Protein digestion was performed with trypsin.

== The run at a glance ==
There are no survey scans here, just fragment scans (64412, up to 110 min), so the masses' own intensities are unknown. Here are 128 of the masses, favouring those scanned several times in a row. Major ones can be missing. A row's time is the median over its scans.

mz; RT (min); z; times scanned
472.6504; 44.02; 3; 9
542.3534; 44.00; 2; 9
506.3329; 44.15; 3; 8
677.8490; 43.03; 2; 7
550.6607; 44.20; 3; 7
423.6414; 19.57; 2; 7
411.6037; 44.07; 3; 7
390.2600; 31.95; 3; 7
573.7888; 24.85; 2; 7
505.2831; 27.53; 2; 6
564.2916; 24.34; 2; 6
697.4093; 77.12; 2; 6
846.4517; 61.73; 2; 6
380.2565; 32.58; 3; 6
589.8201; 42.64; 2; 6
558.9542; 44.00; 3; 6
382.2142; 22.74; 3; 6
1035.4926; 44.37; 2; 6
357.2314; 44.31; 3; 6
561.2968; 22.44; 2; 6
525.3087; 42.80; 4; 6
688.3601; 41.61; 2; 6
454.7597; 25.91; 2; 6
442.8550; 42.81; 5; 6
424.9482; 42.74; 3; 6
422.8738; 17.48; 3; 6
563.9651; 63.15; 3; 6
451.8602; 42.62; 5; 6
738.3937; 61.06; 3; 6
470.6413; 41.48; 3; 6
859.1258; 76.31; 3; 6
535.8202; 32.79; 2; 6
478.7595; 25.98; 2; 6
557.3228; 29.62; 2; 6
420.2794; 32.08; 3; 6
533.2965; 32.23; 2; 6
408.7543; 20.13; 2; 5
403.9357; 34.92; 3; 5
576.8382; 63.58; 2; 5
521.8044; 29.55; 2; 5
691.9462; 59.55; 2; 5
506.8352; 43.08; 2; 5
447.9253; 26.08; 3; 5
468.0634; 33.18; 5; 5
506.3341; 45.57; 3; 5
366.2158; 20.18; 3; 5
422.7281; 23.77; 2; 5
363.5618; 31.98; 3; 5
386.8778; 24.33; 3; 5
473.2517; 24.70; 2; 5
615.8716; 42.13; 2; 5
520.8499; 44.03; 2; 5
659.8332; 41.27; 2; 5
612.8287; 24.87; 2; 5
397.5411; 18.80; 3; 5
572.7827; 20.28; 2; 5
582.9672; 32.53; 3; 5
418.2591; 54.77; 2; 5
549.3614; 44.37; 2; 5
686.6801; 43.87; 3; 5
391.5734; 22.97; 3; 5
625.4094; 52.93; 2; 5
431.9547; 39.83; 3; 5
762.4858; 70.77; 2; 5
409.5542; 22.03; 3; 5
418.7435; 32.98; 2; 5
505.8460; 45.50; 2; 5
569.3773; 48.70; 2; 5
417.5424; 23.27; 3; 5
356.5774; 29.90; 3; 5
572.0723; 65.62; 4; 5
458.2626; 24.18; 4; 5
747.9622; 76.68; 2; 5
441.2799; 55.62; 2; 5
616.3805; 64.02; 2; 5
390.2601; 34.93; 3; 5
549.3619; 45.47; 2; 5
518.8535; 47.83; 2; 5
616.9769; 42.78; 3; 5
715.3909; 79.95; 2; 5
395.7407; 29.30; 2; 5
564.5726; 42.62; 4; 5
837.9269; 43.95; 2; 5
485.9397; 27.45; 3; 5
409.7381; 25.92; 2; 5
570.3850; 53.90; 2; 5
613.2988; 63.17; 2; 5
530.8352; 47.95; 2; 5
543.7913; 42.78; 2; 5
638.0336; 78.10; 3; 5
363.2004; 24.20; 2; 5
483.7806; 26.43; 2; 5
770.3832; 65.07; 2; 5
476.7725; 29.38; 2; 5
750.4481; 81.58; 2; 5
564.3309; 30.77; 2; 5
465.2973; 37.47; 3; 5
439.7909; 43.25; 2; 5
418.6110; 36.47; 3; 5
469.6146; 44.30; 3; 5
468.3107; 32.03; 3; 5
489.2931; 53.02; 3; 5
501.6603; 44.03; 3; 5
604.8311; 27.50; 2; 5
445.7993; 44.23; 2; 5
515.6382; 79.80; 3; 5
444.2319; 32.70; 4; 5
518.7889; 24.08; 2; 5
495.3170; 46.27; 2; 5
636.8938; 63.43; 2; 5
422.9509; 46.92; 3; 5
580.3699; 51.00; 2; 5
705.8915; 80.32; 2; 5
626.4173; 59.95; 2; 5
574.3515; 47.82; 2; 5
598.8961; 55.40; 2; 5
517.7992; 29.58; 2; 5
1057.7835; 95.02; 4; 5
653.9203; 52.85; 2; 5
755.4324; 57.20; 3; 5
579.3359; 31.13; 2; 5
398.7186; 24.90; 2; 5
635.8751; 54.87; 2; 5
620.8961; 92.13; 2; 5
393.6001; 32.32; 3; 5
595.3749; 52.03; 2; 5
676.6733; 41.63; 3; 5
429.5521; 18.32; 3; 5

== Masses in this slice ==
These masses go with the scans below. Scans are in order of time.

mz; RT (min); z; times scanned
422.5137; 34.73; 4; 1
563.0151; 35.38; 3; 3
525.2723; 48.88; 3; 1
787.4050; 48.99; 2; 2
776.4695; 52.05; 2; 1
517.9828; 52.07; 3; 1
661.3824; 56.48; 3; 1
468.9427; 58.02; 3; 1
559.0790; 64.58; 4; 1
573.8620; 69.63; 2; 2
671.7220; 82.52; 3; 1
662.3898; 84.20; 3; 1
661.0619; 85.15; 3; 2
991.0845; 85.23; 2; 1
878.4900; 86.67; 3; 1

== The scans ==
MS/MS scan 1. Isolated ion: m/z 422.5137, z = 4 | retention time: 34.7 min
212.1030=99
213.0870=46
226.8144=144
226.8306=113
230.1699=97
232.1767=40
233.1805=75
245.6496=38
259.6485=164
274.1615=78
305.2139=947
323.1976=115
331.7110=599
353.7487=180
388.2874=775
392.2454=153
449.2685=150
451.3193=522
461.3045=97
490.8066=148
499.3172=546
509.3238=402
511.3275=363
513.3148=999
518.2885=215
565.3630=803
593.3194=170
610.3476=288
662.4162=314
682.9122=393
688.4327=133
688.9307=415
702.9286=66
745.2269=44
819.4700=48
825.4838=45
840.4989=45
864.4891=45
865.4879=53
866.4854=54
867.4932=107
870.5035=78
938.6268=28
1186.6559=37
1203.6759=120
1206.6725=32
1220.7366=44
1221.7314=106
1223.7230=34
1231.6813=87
Peaks accounted for: y1 +K(+304.21) (451.32), y2 +N (565.36), y3 +P (662.42), y3^2+ (331.71), b1 +(+304.21)-S (392.25), b2 +G (449.27), b4 +SG (593.32), b5^2+ +K(+304.21) (513.31), y3-NH3^2+ (323.20), y6-NH3 (1221.73), b3-H2O (518.29), b7-NH3^2+ (610.35), PN internal (212.10), tag ion (305.21)
Shortlist:
  (+304.21)-SGSGK(+304.21)PNK(+304.21) (99%)

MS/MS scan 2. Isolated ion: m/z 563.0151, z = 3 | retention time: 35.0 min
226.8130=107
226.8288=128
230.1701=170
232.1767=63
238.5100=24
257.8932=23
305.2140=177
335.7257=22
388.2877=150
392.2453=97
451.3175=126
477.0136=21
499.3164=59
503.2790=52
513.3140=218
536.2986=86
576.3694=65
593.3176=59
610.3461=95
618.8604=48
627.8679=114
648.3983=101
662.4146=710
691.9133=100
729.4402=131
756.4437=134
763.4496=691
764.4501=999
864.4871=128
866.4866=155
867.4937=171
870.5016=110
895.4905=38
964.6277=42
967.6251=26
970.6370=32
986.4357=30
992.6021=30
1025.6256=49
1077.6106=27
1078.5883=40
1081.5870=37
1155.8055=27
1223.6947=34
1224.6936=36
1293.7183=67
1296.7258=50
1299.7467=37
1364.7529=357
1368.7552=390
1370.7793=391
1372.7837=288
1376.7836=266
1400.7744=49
Same neutral mass as scan 1, in a different charge state and at about the same time. Recurring here: that scan's b1, b4, b5^2+, y1 and y3.
Peaks accounted for: y1 +K(+304.21) (451.32), y3 +PN (662.41), y5^2+ +GK(+304.21) (576.37), y7^2+ +GS (648.40), b1 +(+304.21)-S (392.25), b3 +GS (536.30), b4 +G (593.32), b5 +K(+304.21) (1025.63), b5^2+ (513.31), b7^2+ +PN (618.86), b7-NH3^2+ (610.35), tag ion (305.21)
Shortlist:
  (+304.21)-SGSGK(+304.21)PNK(+304.21) (98%)

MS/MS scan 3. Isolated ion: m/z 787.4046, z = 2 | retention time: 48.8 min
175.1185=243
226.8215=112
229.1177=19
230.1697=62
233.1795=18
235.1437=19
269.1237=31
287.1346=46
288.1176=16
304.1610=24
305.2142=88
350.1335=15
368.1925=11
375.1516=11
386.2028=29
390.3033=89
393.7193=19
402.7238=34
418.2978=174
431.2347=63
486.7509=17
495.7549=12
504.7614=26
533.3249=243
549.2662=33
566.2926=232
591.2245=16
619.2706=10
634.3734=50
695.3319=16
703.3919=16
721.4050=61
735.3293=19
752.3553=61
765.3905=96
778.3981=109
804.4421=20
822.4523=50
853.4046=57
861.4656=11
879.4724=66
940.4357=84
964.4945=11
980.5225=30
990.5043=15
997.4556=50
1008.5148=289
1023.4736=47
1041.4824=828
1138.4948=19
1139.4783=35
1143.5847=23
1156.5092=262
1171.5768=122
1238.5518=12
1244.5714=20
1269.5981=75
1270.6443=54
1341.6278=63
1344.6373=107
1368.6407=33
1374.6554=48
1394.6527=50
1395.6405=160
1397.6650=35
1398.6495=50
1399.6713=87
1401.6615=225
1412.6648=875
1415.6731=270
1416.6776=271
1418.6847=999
Peaks accounted for: y1 +R (175.12), y2 +E (304.16), y4 +YV (566.29), y5 +E (695.33), y6 +G (752.36), y7 +T (853.40), y8 +S (940.44), y9 +T (1041.48), y10 +D (1156.51), b1 +(+304.21)-I (418.30), b2 +D (533.32), b3 +T (634.37), b4 +S (721.41), b5 +T (822.45), b6 +G (879.47), b7 +E (1008.51), b8 +Y (1171.58), b9 +V (1270.64), y2-NH3 (287.13), y3-NH3 (386.20), y4-NH3 (549.27), y6-NH3 (735.33), y9-H2O (1023.47), y10-H2O (1138.49), y10-NH3 (1139.48), b4-H2O (703.39), b5-H2O (804.44), b6-H2O (861.47), b7-H2O (990.50), a1 (390.30), a7 (980.52), a8 (1143.58), parent-H2O^2+ (778.40), VE internal (229.12), TGE internal (288.12), GEY internal (350.13), STGE internal (375.15), tag ion (305.21)
Shortlist:
  (+304.21)-IDTSTGEYVER (99%)

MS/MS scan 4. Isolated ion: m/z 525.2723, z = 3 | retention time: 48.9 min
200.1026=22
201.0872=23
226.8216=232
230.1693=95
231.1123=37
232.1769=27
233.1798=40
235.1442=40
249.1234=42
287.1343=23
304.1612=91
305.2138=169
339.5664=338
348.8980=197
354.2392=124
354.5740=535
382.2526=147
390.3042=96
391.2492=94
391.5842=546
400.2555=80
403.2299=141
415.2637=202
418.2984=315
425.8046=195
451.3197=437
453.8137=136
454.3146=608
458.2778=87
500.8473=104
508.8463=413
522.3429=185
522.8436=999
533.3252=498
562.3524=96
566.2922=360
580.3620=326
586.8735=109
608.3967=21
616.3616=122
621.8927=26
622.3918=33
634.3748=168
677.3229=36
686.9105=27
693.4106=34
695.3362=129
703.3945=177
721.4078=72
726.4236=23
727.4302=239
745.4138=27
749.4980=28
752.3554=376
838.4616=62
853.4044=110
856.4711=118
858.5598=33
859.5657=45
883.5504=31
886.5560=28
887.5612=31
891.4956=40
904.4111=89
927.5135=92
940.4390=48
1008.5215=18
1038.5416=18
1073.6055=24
The same neutral mass as scan 3, in a different charge state and at about the same time. The peaks in common include that scan's b4, b7, y2, y4, y5, y6, y7 and y8.
Peaks accounted for: y2 +ER (304.16), y3 +V (403.23), y4 +Y (566.29), y5 +E (695.34), y6 +G (752.36), y7 +T (853.40), y8 +S (940.44), b1 +(+304.21)-I (418.30), b2 +D (533.33), b3 +T (634.37), b4 +S (721.41), b7 +TGE (1008.52), y2-NH3 (287.13), y5-H2O (677.32), b3-H2O (616.36), b4-H2O (703.39), a1 (390.30), a4 (693.41), tag ion (305.21)
Shortlist:
  (+304.21)-IDTSTGEYVER (99%)

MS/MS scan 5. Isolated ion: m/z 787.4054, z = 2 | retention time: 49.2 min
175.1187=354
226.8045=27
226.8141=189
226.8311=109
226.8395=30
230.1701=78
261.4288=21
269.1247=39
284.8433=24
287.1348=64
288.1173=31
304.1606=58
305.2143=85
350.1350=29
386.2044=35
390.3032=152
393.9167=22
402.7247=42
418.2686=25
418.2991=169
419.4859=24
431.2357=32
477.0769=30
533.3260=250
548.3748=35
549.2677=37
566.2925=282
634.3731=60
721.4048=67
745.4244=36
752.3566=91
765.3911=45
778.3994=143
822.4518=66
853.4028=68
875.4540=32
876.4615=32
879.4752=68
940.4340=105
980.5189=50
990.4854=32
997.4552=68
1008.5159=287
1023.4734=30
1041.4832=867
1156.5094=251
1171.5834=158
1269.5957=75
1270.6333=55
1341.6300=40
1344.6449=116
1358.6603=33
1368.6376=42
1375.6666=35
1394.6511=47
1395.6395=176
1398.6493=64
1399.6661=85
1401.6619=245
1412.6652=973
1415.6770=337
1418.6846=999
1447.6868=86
Same neutral mass as scan 4, in a different charge state and at about the same time. Recurring here: that scan's b3, b4, b7, y2, y4, y6, y7 and y8.
Peaks accounted for: y1 +R (175.12), y2 +E (304.16), y4 +YV (566.29), y6 +GE (752.36), y7 +T (853.40), y8 +S (940.43), y9 +T (1041.48), y10 +D (1156.51), b1 +(+304.21)-I (418.30), b2 +D (533.33), b3 +T (634.37), b4 +S (721.40), b5 +T (822.45), b6 +G (879.48), b7 +E (1008.52), b8 +Y (1171.58), y2-NH3 (287.13), y3-NH3 (386.20), y4-NH3 (549.27), y9-H2O (1023.47), a1 (390.30), a7 (980.52), parent-H2O^2+ (778.40), TGE internal (288.12), GEY internal (350.14), tag ion (305.21)
Shortlist:
  (+304.21)-IDTSTGEYVER (99%)

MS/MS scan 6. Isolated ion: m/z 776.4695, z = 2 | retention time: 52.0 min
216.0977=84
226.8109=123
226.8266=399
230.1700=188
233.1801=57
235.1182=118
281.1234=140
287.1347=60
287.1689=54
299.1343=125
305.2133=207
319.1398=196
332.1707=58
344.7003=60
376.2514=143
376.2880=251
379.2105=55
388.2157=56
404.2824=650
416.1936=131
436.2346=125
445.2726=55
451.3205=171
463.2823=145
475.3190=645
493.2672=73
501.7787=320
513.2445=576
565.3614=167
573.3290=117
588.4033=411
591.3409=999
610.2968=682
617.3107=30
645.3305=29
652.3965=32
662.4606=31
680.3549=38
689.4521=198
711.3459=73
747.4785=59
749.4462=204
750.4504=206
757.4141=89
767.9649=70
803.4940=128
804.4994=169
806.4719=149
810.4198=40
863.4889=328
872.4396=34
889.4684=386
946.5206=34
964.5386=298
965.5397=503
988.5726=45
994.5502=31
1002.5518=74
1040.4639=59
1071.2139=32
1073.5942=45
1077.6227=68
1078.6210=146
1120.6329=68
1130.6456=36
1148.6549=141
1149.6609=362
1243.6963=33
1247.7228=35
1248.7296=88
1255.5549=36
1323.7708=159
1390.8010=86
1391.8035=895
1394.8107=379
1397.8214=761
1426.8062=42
Peaks accounted for: y1 +K(+304.21) (451.32), y3 +GG (565.36), y4 +S (652.40), y5 +P (749.45), y6 +G (806.47), y7 +G (863.49), y8 +T (964.54), y9 +I (1077.62), y10 +A (1148.65), b1 +(+304.21)-V (404.28), b2 +A (475.32), b3 +I (588.40), b4 +T (689.45), b6 +GG (803.49), y8-H2O (946.52), y10-H2O (1130.65), a1 (376.29), TGG internal (216.10), GGPS internal (299.13), tag ion (305.21)
Shortlist:
  (+304.21)-VAITGGPSGGK(+304.21) (99%)
Likely interfering peptide: (+304.21)-ASQPSNIASQAEETPPPHY/3 at m/z 776.72, with y2 (319.14), y3 (416.19), b2 (463.28), y4 (513.24), b3 (591.34), y5 (610.30), y6 (711.35), b6 (889.47), b7 (1002.55), y9 (1040.46), b8 (1073.59), y11 (1255.55)

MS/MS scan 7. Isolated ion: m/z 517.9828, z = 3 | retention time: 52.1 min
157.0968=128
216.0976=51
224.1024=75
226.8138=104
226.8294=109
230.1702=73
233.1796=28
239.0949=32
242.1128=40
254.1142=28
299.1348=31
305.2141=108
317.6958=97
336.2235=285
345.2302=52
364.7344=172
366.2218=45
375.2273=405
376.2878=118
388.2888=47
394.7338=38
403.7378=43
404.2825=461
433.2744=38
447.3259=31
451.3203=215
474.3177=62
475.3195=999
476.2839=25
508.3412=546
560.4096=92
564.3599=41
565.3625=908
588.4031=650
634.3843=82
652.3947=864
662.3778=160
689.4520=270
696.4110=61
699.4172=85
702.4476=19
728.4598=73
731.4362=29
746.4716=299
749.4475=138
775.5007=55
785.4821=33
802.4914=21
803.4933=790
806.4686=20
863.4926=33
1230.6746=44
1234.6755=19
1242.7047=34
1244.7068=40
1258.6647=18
Same neutral mass as scan 6, at another charge and at about the same time. Shared peaks include scan 6's b4, b6, y1, y3, y4, y5, y6 and y7.
Peaks accounted for: y1 +K(+304.21) (451.32), y2 +G (508.34), y3 +G (565.36), y4 +S (652.39), y5 +P (749.45), y5^2+ (375.23), y6 +G (806.47), y6^2+ (403.74), y7 +G (863.49), b1 +(+304.21)-V (404.28), b2 +A (475.32), b3 +I (588.40), b4 +T (689.45), b5 +G (746.47), b6 +G (803.49), y4-H2O (634.38), y4-H2O^2+ (317.70), y5-H2O (731.44), y5-H2O^2+ (366.22), y6-H2O^2+ (394.73), b5-H2O (728.46), b6-H2O (785.48), a1 (376.29), a2 (447.33), a3 (560.41), a6 (775.50), TGG internal (216.10), GPS-H2O internal (224.10), GPS internal (242.11), GGPS internal (299.13), tag ion (305.21)
Shortlist:
  (+304.21)-VAITGGPSGGK(+304.21) (99%)

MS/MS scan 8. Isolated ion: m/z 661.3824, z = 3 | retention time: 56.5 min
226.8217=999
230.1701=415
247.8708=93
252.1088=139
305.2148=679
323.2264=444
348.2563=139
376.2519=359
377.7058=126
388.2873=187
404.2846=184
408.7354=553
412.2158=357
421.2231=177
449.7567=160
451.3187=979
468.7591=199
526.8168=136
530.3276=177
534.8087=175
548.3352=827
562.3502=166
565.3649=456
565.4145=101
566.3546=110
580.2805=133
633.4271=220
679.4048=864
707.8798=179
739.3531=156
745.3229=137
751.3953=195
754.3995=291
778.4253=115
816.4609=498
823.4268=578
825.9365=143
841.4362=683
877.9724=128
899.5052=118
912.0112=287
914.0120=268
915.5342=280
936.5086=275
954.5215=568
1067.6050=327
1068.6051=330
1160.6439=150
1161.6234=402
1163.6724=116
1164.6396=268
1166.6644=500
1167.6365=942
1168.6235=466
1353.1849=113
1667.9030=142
Peaks accounted for: y1 +K(+304.21) (451.32), y2 +N (565.36), y3 +N (679.40), y4 +H (816.46), y4^2+ (408.74), y5 +V (915.53), b1 +(+304.21)-A (376.25), b5 (754.40), b6 +S (841.44), b7 +L (954.52), b8 +I (1067.61), b9 +V (1166.66), y2-NH3 (548.34), y5-NH3^2+ (449.76), b6-H2O (823.43), b7-H2O (936.51), a1 (348.26), HN internal (252.11), tag ion (305.21), b8 13C (1068.61)
Shortlist:
  (+304.21)-ASYGASLIVHNNK(+304.21) (99%)

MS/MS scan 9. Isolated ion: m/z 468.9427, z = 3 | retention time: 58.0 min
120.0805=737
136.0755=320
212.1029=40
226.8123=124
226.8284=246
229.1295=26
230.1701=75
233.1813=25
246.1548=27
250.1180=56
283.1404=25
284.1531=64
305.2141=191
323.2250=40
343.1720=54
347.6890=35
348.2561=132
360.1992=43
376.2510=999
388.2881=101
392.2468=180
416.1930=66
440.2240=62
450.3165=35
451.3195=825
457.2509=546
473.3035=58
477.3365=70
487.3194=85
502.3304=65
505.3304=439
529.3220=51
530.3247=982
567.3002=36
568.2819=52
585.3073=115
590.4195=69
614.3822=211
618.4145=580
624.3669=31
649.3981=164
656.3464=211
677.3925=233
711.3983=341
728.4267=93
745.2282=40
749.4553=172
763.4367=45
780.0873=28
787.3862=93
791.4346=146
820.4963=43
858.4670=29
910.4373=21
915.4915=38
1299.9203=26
Peaks accounted for: y1 +K(+304.21) (451.32), y2 +Y (614.38), y3 +N (728.43), b1 +(+304.21)-A (376.25), b2 +P (473.30), b3 +G (530.32), b4 +F (677.39), b5 +N (791.43), y3-NH3 (711.40), y4-NH3 (858.47), y5-NH3 (915.49), a1 (348.26), a3 (502.33), a4 (649.40), a5 (763.44), PGFN internal (416.19), F immonium (120.08), Y immonium (136.08), tag ion (305.21)
Shortlist:
  (+304.21)-APGFNYK(+304.21) (99%)

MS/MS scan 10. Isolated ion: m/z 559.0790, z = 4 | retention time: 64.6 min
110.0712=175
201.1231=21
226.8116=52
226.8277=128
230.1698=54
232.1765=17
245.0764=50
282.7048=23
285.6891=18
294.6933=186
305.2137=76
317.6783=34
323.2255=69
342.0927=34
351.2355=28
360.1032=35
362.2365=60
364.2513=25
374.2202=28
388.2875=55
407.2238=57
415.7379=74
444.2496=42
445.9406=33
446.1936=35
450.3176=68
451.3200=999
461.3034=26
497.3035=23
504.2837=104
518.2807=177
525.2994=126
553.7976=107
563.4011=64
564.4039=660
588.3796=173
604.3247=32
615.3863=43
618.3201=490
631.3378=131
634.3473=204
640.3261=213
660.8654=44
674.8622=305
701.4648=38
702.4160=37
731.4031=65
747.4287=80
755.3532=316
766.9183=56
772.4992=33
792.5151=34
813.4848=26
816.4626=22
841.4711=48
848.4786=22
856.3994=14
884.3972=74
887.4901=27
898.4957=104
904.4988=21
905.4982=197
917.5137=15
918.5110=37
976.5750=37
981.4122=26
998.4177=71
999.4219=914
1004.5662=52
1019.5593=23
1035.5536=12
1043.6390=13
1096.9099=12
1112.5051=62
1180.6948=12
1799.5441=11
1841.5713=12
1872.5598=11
Peaks accounted for: y1 +K(+304.21) (451.32), y2 +H (588.38), y2^2+ (294.69), y3 +L (701.46), y3^2+ (351.24), y4 +A (772.50), y9^3+ (445.94), b3 +(+304.21)-Q(-17.03)QS (631.34), b5 +PL (841.47), b6 +G (898.50), b7 +H (1035.55), b7^2+ (518.28), b8^2+ +A (553.80), b9^2+ +E (618.32), b10^2+ +L (674.86), b11^2+ +L (731.40), b12^2+ +A (766.92), H immonium (110.07), tag ion (305.21)
Shortlist:
  (+304.21)-Q(-17.03)QSPLGHAELLALHK(+304.21) (35%)
  (+304.21)-QQ(-17.03)SPLGHAELLALHK(+304.21) (35%)
The doubt is over which residue is modified.

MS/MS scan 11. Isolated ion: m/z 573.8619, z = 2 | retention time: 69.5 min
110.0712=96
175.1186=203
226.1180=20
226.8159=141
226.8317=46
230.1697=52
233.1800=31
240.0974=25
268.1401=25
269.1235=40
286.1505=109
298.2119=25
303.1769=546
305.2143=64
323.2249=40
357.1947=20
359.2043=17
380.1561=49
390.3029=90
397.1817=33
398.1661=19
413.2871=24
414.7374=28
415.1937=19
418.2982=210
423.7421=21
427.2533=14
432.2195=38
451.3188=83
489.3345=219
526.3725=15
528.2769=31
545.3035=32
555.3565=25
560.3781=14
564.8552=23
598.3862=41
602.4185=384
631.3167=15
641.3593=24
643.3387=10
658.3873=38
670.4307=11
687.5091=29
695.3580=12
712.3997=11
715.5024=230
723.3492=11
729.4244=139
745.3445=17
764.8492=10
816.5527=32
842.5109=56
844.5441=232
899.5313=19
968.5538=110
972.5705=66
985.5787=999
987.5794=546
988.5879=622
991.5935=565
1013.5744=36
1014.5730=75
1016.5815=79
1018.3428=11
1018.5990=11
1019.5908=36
Peaks accounted for: y1 +R (175.12), y2 +Q (303.18), y3 +E (432.22), y4 +L (545.30), y5 +L (658.39), y6 +A (729.42), b1 +(+304.21)-L (418.30), b2 +A (489.33), b3 +L (602.42), b4 +L (715.50), b5 +E (844.54), y2-NH3 (286.15), y3-NH3 (415.19), y4-NH3 (528.28), y5-NH3 (641.36), y6-NH3 (712.40), a1 (390.30), a4 (687.51), a5 (816.55), parent-H2O^2+ (564.86), ALL internal (298.21), ALLE internal (427.25), tag ion (305.21)
Shortlist:
  (+304.21)-LALLEQR (99%)

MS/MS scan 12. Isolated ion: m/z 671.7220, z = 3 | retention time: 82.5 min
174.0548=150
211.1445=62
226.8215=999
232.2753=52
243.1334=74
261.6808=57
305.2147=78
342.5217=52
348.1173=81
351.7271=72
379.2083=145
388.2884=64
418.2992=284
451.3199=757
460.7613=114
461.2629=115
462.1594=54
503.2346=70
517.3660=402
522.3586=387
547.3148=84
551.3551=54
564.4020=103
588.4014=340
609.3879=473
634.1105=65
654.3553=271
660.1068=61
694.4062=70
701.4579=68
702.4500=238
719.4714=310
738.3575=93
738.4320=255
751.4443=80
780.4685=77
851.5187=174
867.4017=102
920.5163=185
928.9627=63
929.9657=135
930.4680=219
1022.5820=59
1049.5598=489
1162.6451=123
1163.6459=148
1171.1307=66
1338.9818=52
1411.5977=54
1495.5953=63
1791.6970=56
Peaks accounted for: y1 +K(+304.21) (451.32), y2 +A (522.36), y2^2+ (261.68), y3 +S (609.39), y4 +E (738.43), y5 +I (851.52), b1 +(+304.21)-I (418.30), b2 +V (517.37), b3 +A (588.40), b4 +N (702.45), b5 +W(+31.99) (920.52), b6 +E (1049.56), b7 +I (1162.65), EI internal (243.13), W(+31.99)E internal (348.12), NW(+31.99)E internal (462.16), tag ion (305.21), b7 13C (1163.65)
Shortlist:
  (+304.21)-IVANW(+31.99)EIIESAK(+304.21) (90%)

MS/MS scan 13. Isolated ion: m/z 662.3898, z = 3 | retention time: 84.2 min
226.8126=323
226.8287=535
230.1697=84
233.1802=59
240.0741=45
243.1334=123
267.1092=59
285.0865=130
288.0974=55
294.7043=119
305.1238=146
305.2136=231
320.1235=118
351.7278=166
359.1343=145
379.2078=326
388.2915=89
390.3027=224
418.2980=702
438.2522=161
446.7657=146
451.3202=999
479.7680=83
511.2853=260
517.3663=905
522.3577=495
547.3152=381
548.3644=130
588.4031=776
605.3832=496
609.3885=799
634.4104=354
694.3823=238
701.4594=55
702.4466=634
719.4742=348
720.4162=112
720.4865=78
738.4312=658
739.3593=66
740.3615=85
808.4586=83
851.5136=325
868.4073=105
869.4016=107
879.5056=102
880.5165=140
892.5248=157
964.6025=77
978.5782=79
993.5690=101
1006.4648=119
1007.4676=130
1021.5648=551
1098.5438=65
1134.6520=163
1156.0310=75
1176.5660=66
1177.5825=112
Compared with scan 12, this peptide measures about 28.00 Da lighter. Shared peaks include scan 12's b2, b3, b4, y1, y2, y3, y4 and y5. Moved by the same mass: that scan's b5 to 892.52, b6 to 1021.56, b7 to 1134.65.
Peaks accounted for: y1 +K(+304.21) (451.32), y2 +A (522.36), y3 +S (609.39), y4 +E (738.43), y5 +I (851.51), y6 +I (964.60), b1 +(+304.21)-I (418.30), b2 +V (517.37), b3 +A (588.40), b4 +N (702.45), b5 +W(+3.99) (892.52), b6 +E (1021.56), b7 +I (1134.65), y4-H2O (720.42), a1 (390.30), a6 (993.57), EI internal (243.13), NW(+3.99) internal (305.12), W(+3.99)E internal (320.12), tag ion (305.21)
Shortlist:
  (+304.21)-IVANW(+3.99)EIIESAK(+304.21) (90%)

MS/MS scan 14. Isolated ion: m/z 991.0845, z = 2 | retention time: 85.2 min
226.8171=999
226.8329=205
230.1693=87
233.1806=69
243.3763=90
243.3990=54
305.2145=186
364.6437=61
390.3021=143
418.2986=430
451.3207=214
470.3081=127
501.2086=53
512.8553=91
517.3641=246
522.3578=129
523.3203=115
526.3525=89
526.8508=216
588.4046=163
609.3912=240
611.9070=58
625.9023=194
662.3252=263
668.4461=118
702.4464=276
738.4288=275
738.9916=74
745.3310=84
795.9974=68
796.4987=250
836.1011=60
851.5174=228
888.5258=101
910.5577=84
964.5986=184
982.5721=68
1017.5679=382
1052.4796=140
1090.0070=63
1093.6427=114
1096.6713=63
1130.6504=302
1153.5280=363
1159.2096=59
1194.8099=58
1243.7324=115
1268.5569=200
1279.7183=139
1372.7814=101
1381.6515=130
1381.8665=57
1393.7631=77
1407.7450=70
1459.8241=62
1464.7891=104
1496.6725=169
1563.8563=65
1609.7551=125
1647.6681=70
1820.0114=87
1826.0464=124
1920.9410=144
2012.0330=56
Against scan 13, the neutral mass is about 3.99 Da lighter. The peaks in common include that scan's b3, b4, y1, y2, y3, y4, y5 and y6. Shifted by that mass: scan 13's b5 to 888.53, b6 to 1017.57, b7 to 1130.65.
Peaks accounted for: y1 +K(+304.21) (451.32), y2 +A (522.36), y3 +S (609.39), y4 +E (738.43), y5 +I (851.52), y6 +I (964.60), y7 +E (1093.64), y8 +W (1279.72), y9 +N (1393.76), y10 +A (1464.79), y11 +V (1563.86), b1 +(+304.21)-I (418.30), b2 +V (517.36), b3 +A (588.40), b4 +N (702.45), b5 +W (888.53), b6 +E (1017.57), b7 +I (1130.65), b8 +I (1243.73), b9 +E (1372.78), b10 +S (1459.82), a1 (390.30), parent-NH3^2+ (982.57), ANWE internal (501.21), tag ion (305.21)
Shortlist:
  (+304.21)-IVANWEIIESAK(+304.21) (99%)

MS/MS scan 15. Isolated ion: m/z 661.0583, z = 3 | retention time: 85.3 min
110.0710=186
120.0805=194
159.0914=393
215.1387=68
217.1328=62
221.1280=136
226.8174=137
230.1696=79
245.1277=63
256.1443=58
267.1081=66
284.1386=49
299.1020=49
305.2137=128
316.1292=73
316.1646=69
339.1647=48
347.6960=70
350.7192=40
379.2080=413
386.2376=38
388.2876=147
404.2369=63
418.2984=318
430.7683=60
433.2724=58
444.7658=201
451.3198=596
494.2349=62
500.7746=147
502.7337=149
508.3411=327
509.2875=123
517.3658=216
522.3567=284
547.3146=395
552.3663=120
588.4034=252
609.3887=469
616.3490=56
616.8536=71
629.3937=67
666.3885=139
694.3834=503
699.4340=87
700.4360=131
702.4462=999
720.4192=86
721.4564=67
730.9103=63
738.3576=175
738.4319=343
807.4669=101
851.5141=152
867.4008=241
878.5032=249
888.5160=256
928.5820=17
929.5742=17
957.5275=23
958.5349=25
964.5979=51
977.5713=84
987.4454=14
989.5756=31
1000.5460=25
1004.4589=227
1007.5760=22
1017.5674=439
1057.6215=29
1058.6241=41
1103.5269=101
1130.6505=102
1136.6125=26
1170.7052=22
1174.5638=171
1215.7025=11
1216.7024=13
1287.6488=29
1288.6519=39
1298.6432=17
Same neutral mass as scan 14, at another charge and at about the same time. The peaks in common include that scan's b6, b7, y1, y2, y3, y4, y5 and y6.
Peaks accounted for: y1 +K(+304.21) (451.32), y2 +A (522.36), y3 +S (609.39), y4 +E (738.43), y5 +I (851.51), y6 +I (964.60), b1 +(+304.21)-I (418.30), b2 +V (517.37), b3 +A (588.40), b4 +N (702.45), b6 +WE (1017.57), b7 +I (1130.65), y4-H2O (720.42), b6-NH3 (1000.55), a6 (989.58), WE internal (316.13), W immonium (159.09), tag ion (305.21)
Shortlist:
  (+304.21)-IVANWEIIESAK(+304.21) (99%)

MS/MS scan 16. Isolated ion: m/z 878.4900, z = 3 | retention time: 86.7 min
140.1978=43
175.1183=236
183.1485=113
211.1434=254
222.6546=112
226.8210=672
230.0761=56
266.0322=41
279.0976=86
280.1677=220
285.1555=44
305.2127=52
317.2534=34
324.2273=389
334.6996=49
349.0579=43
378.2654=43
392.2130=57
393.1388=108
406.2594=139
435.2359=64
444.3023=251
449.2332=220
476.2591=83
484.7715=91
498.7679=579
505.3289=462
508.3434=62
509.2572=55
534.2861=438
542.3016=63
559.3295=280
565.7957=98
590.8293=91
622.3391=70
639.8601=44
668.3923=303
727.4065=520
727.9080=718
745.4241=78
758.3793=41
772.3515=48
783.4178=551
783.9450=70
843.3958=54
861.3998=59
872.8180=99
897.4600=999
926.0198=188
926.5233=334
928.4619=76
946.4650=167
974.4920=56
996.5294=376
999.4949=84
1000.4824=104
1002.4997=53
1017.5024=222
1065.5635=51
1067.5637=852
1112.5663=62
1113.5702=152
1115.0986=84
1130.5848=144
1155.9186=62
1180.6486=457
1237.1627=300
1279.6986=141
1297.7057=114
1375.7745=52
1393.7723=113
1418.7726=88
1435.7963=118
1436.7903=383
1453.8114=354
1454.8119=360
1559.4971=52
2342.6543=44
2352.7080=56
Peaks accounted for: y1 +R (175.12), y3 +IR (444.30), y3^2+ (222.65), y4 +D (559.33), y4^2+ (280.17), y9 (946.47), y10 +A (1017.50), y10^2+ (509.26), y11 +I (1130.58), y11^2+ (565.80), y12^2+ +I (622.34), y14 +PL (1453.81), y14^2+ (727.41), y15^2+ +I (783.95), y18^2+ +NVA (926.02), b1 +(+304.21)-T (406.26), b2 +V (505.33), b3 +Y (668.39), b4 +D (783.42), b5 +N (897.46), b6 +V (996.53), b7 +A (1067.56), b8 +I (1180.65), y4-NH3 (542.30), y9-H2O (928.46), y10-H2O (999.49), y10-NH3 (1000.48), y11-H2O (1112.57), y11-NH3 (1113.57), y14-H2O (1435.80), y14-NH3 (1436.79), a1 (378.27), parent-NH3^3+ (872.82), IP-CO internal (183.15), IP internal (211.14), DN internal (230.08), YD internal (279.10), NVA internal (285.16), IPL internal (324.23), YDN internal (393.14), PLIIA internal (508.34), tag ion (305.21), y14^2+ 13C (727.91), y18^2+ 13C (926.52), y14 13C (1454.81)
Shortlist:
  (+304.21)-TVYDNVAIPLIIAGASGDDIRR (99%)

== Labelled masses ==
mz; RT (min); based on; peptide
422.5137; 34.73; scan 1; (+304.21)-SGSGK(+304.21)PNK(+304.21)
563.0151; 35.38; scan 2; (+304.21)-SGSGK(+304.21)PNK(+304.21)
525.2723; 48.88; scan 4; (+304.21)-IDTSTGEYVER
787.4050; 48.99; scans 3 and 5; (+304.21)-IDTSTGEYVER
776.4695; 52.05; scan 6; (+304.21)-VAITGGPSGGK(+304.21)
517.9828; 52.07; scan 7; (+304.21)-VAITGGPSGGK(+304.21)
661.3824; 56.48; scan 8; (+304.21)-ASYGASLIVHNNK(+304.21)
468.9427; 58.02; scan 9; (+304.21)-APGFNYK(+304.21)
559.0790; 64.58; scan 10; (+304.21)-Q(-17.03)QSPLGHAELLALHK(+304.21) (only a guess)
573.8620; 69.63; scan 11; (+304.21)-LALLEQR
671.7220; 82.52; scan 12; (+304.21)-IVANW(+31.99)EIIESAK(+304.21)
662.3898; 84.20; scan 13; (+304.21)-IVANW(+3.99)EIIESAK(+304.21)
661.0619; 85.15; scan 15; (+304.21)-IVANWEIIESAK(+304.21)
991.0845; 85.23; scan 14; (+304.21)-IVANWEIIESAK(+304.21)
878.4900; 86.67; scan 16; (+304.21)-TVYDNVAIPLIIAGASGDDIRR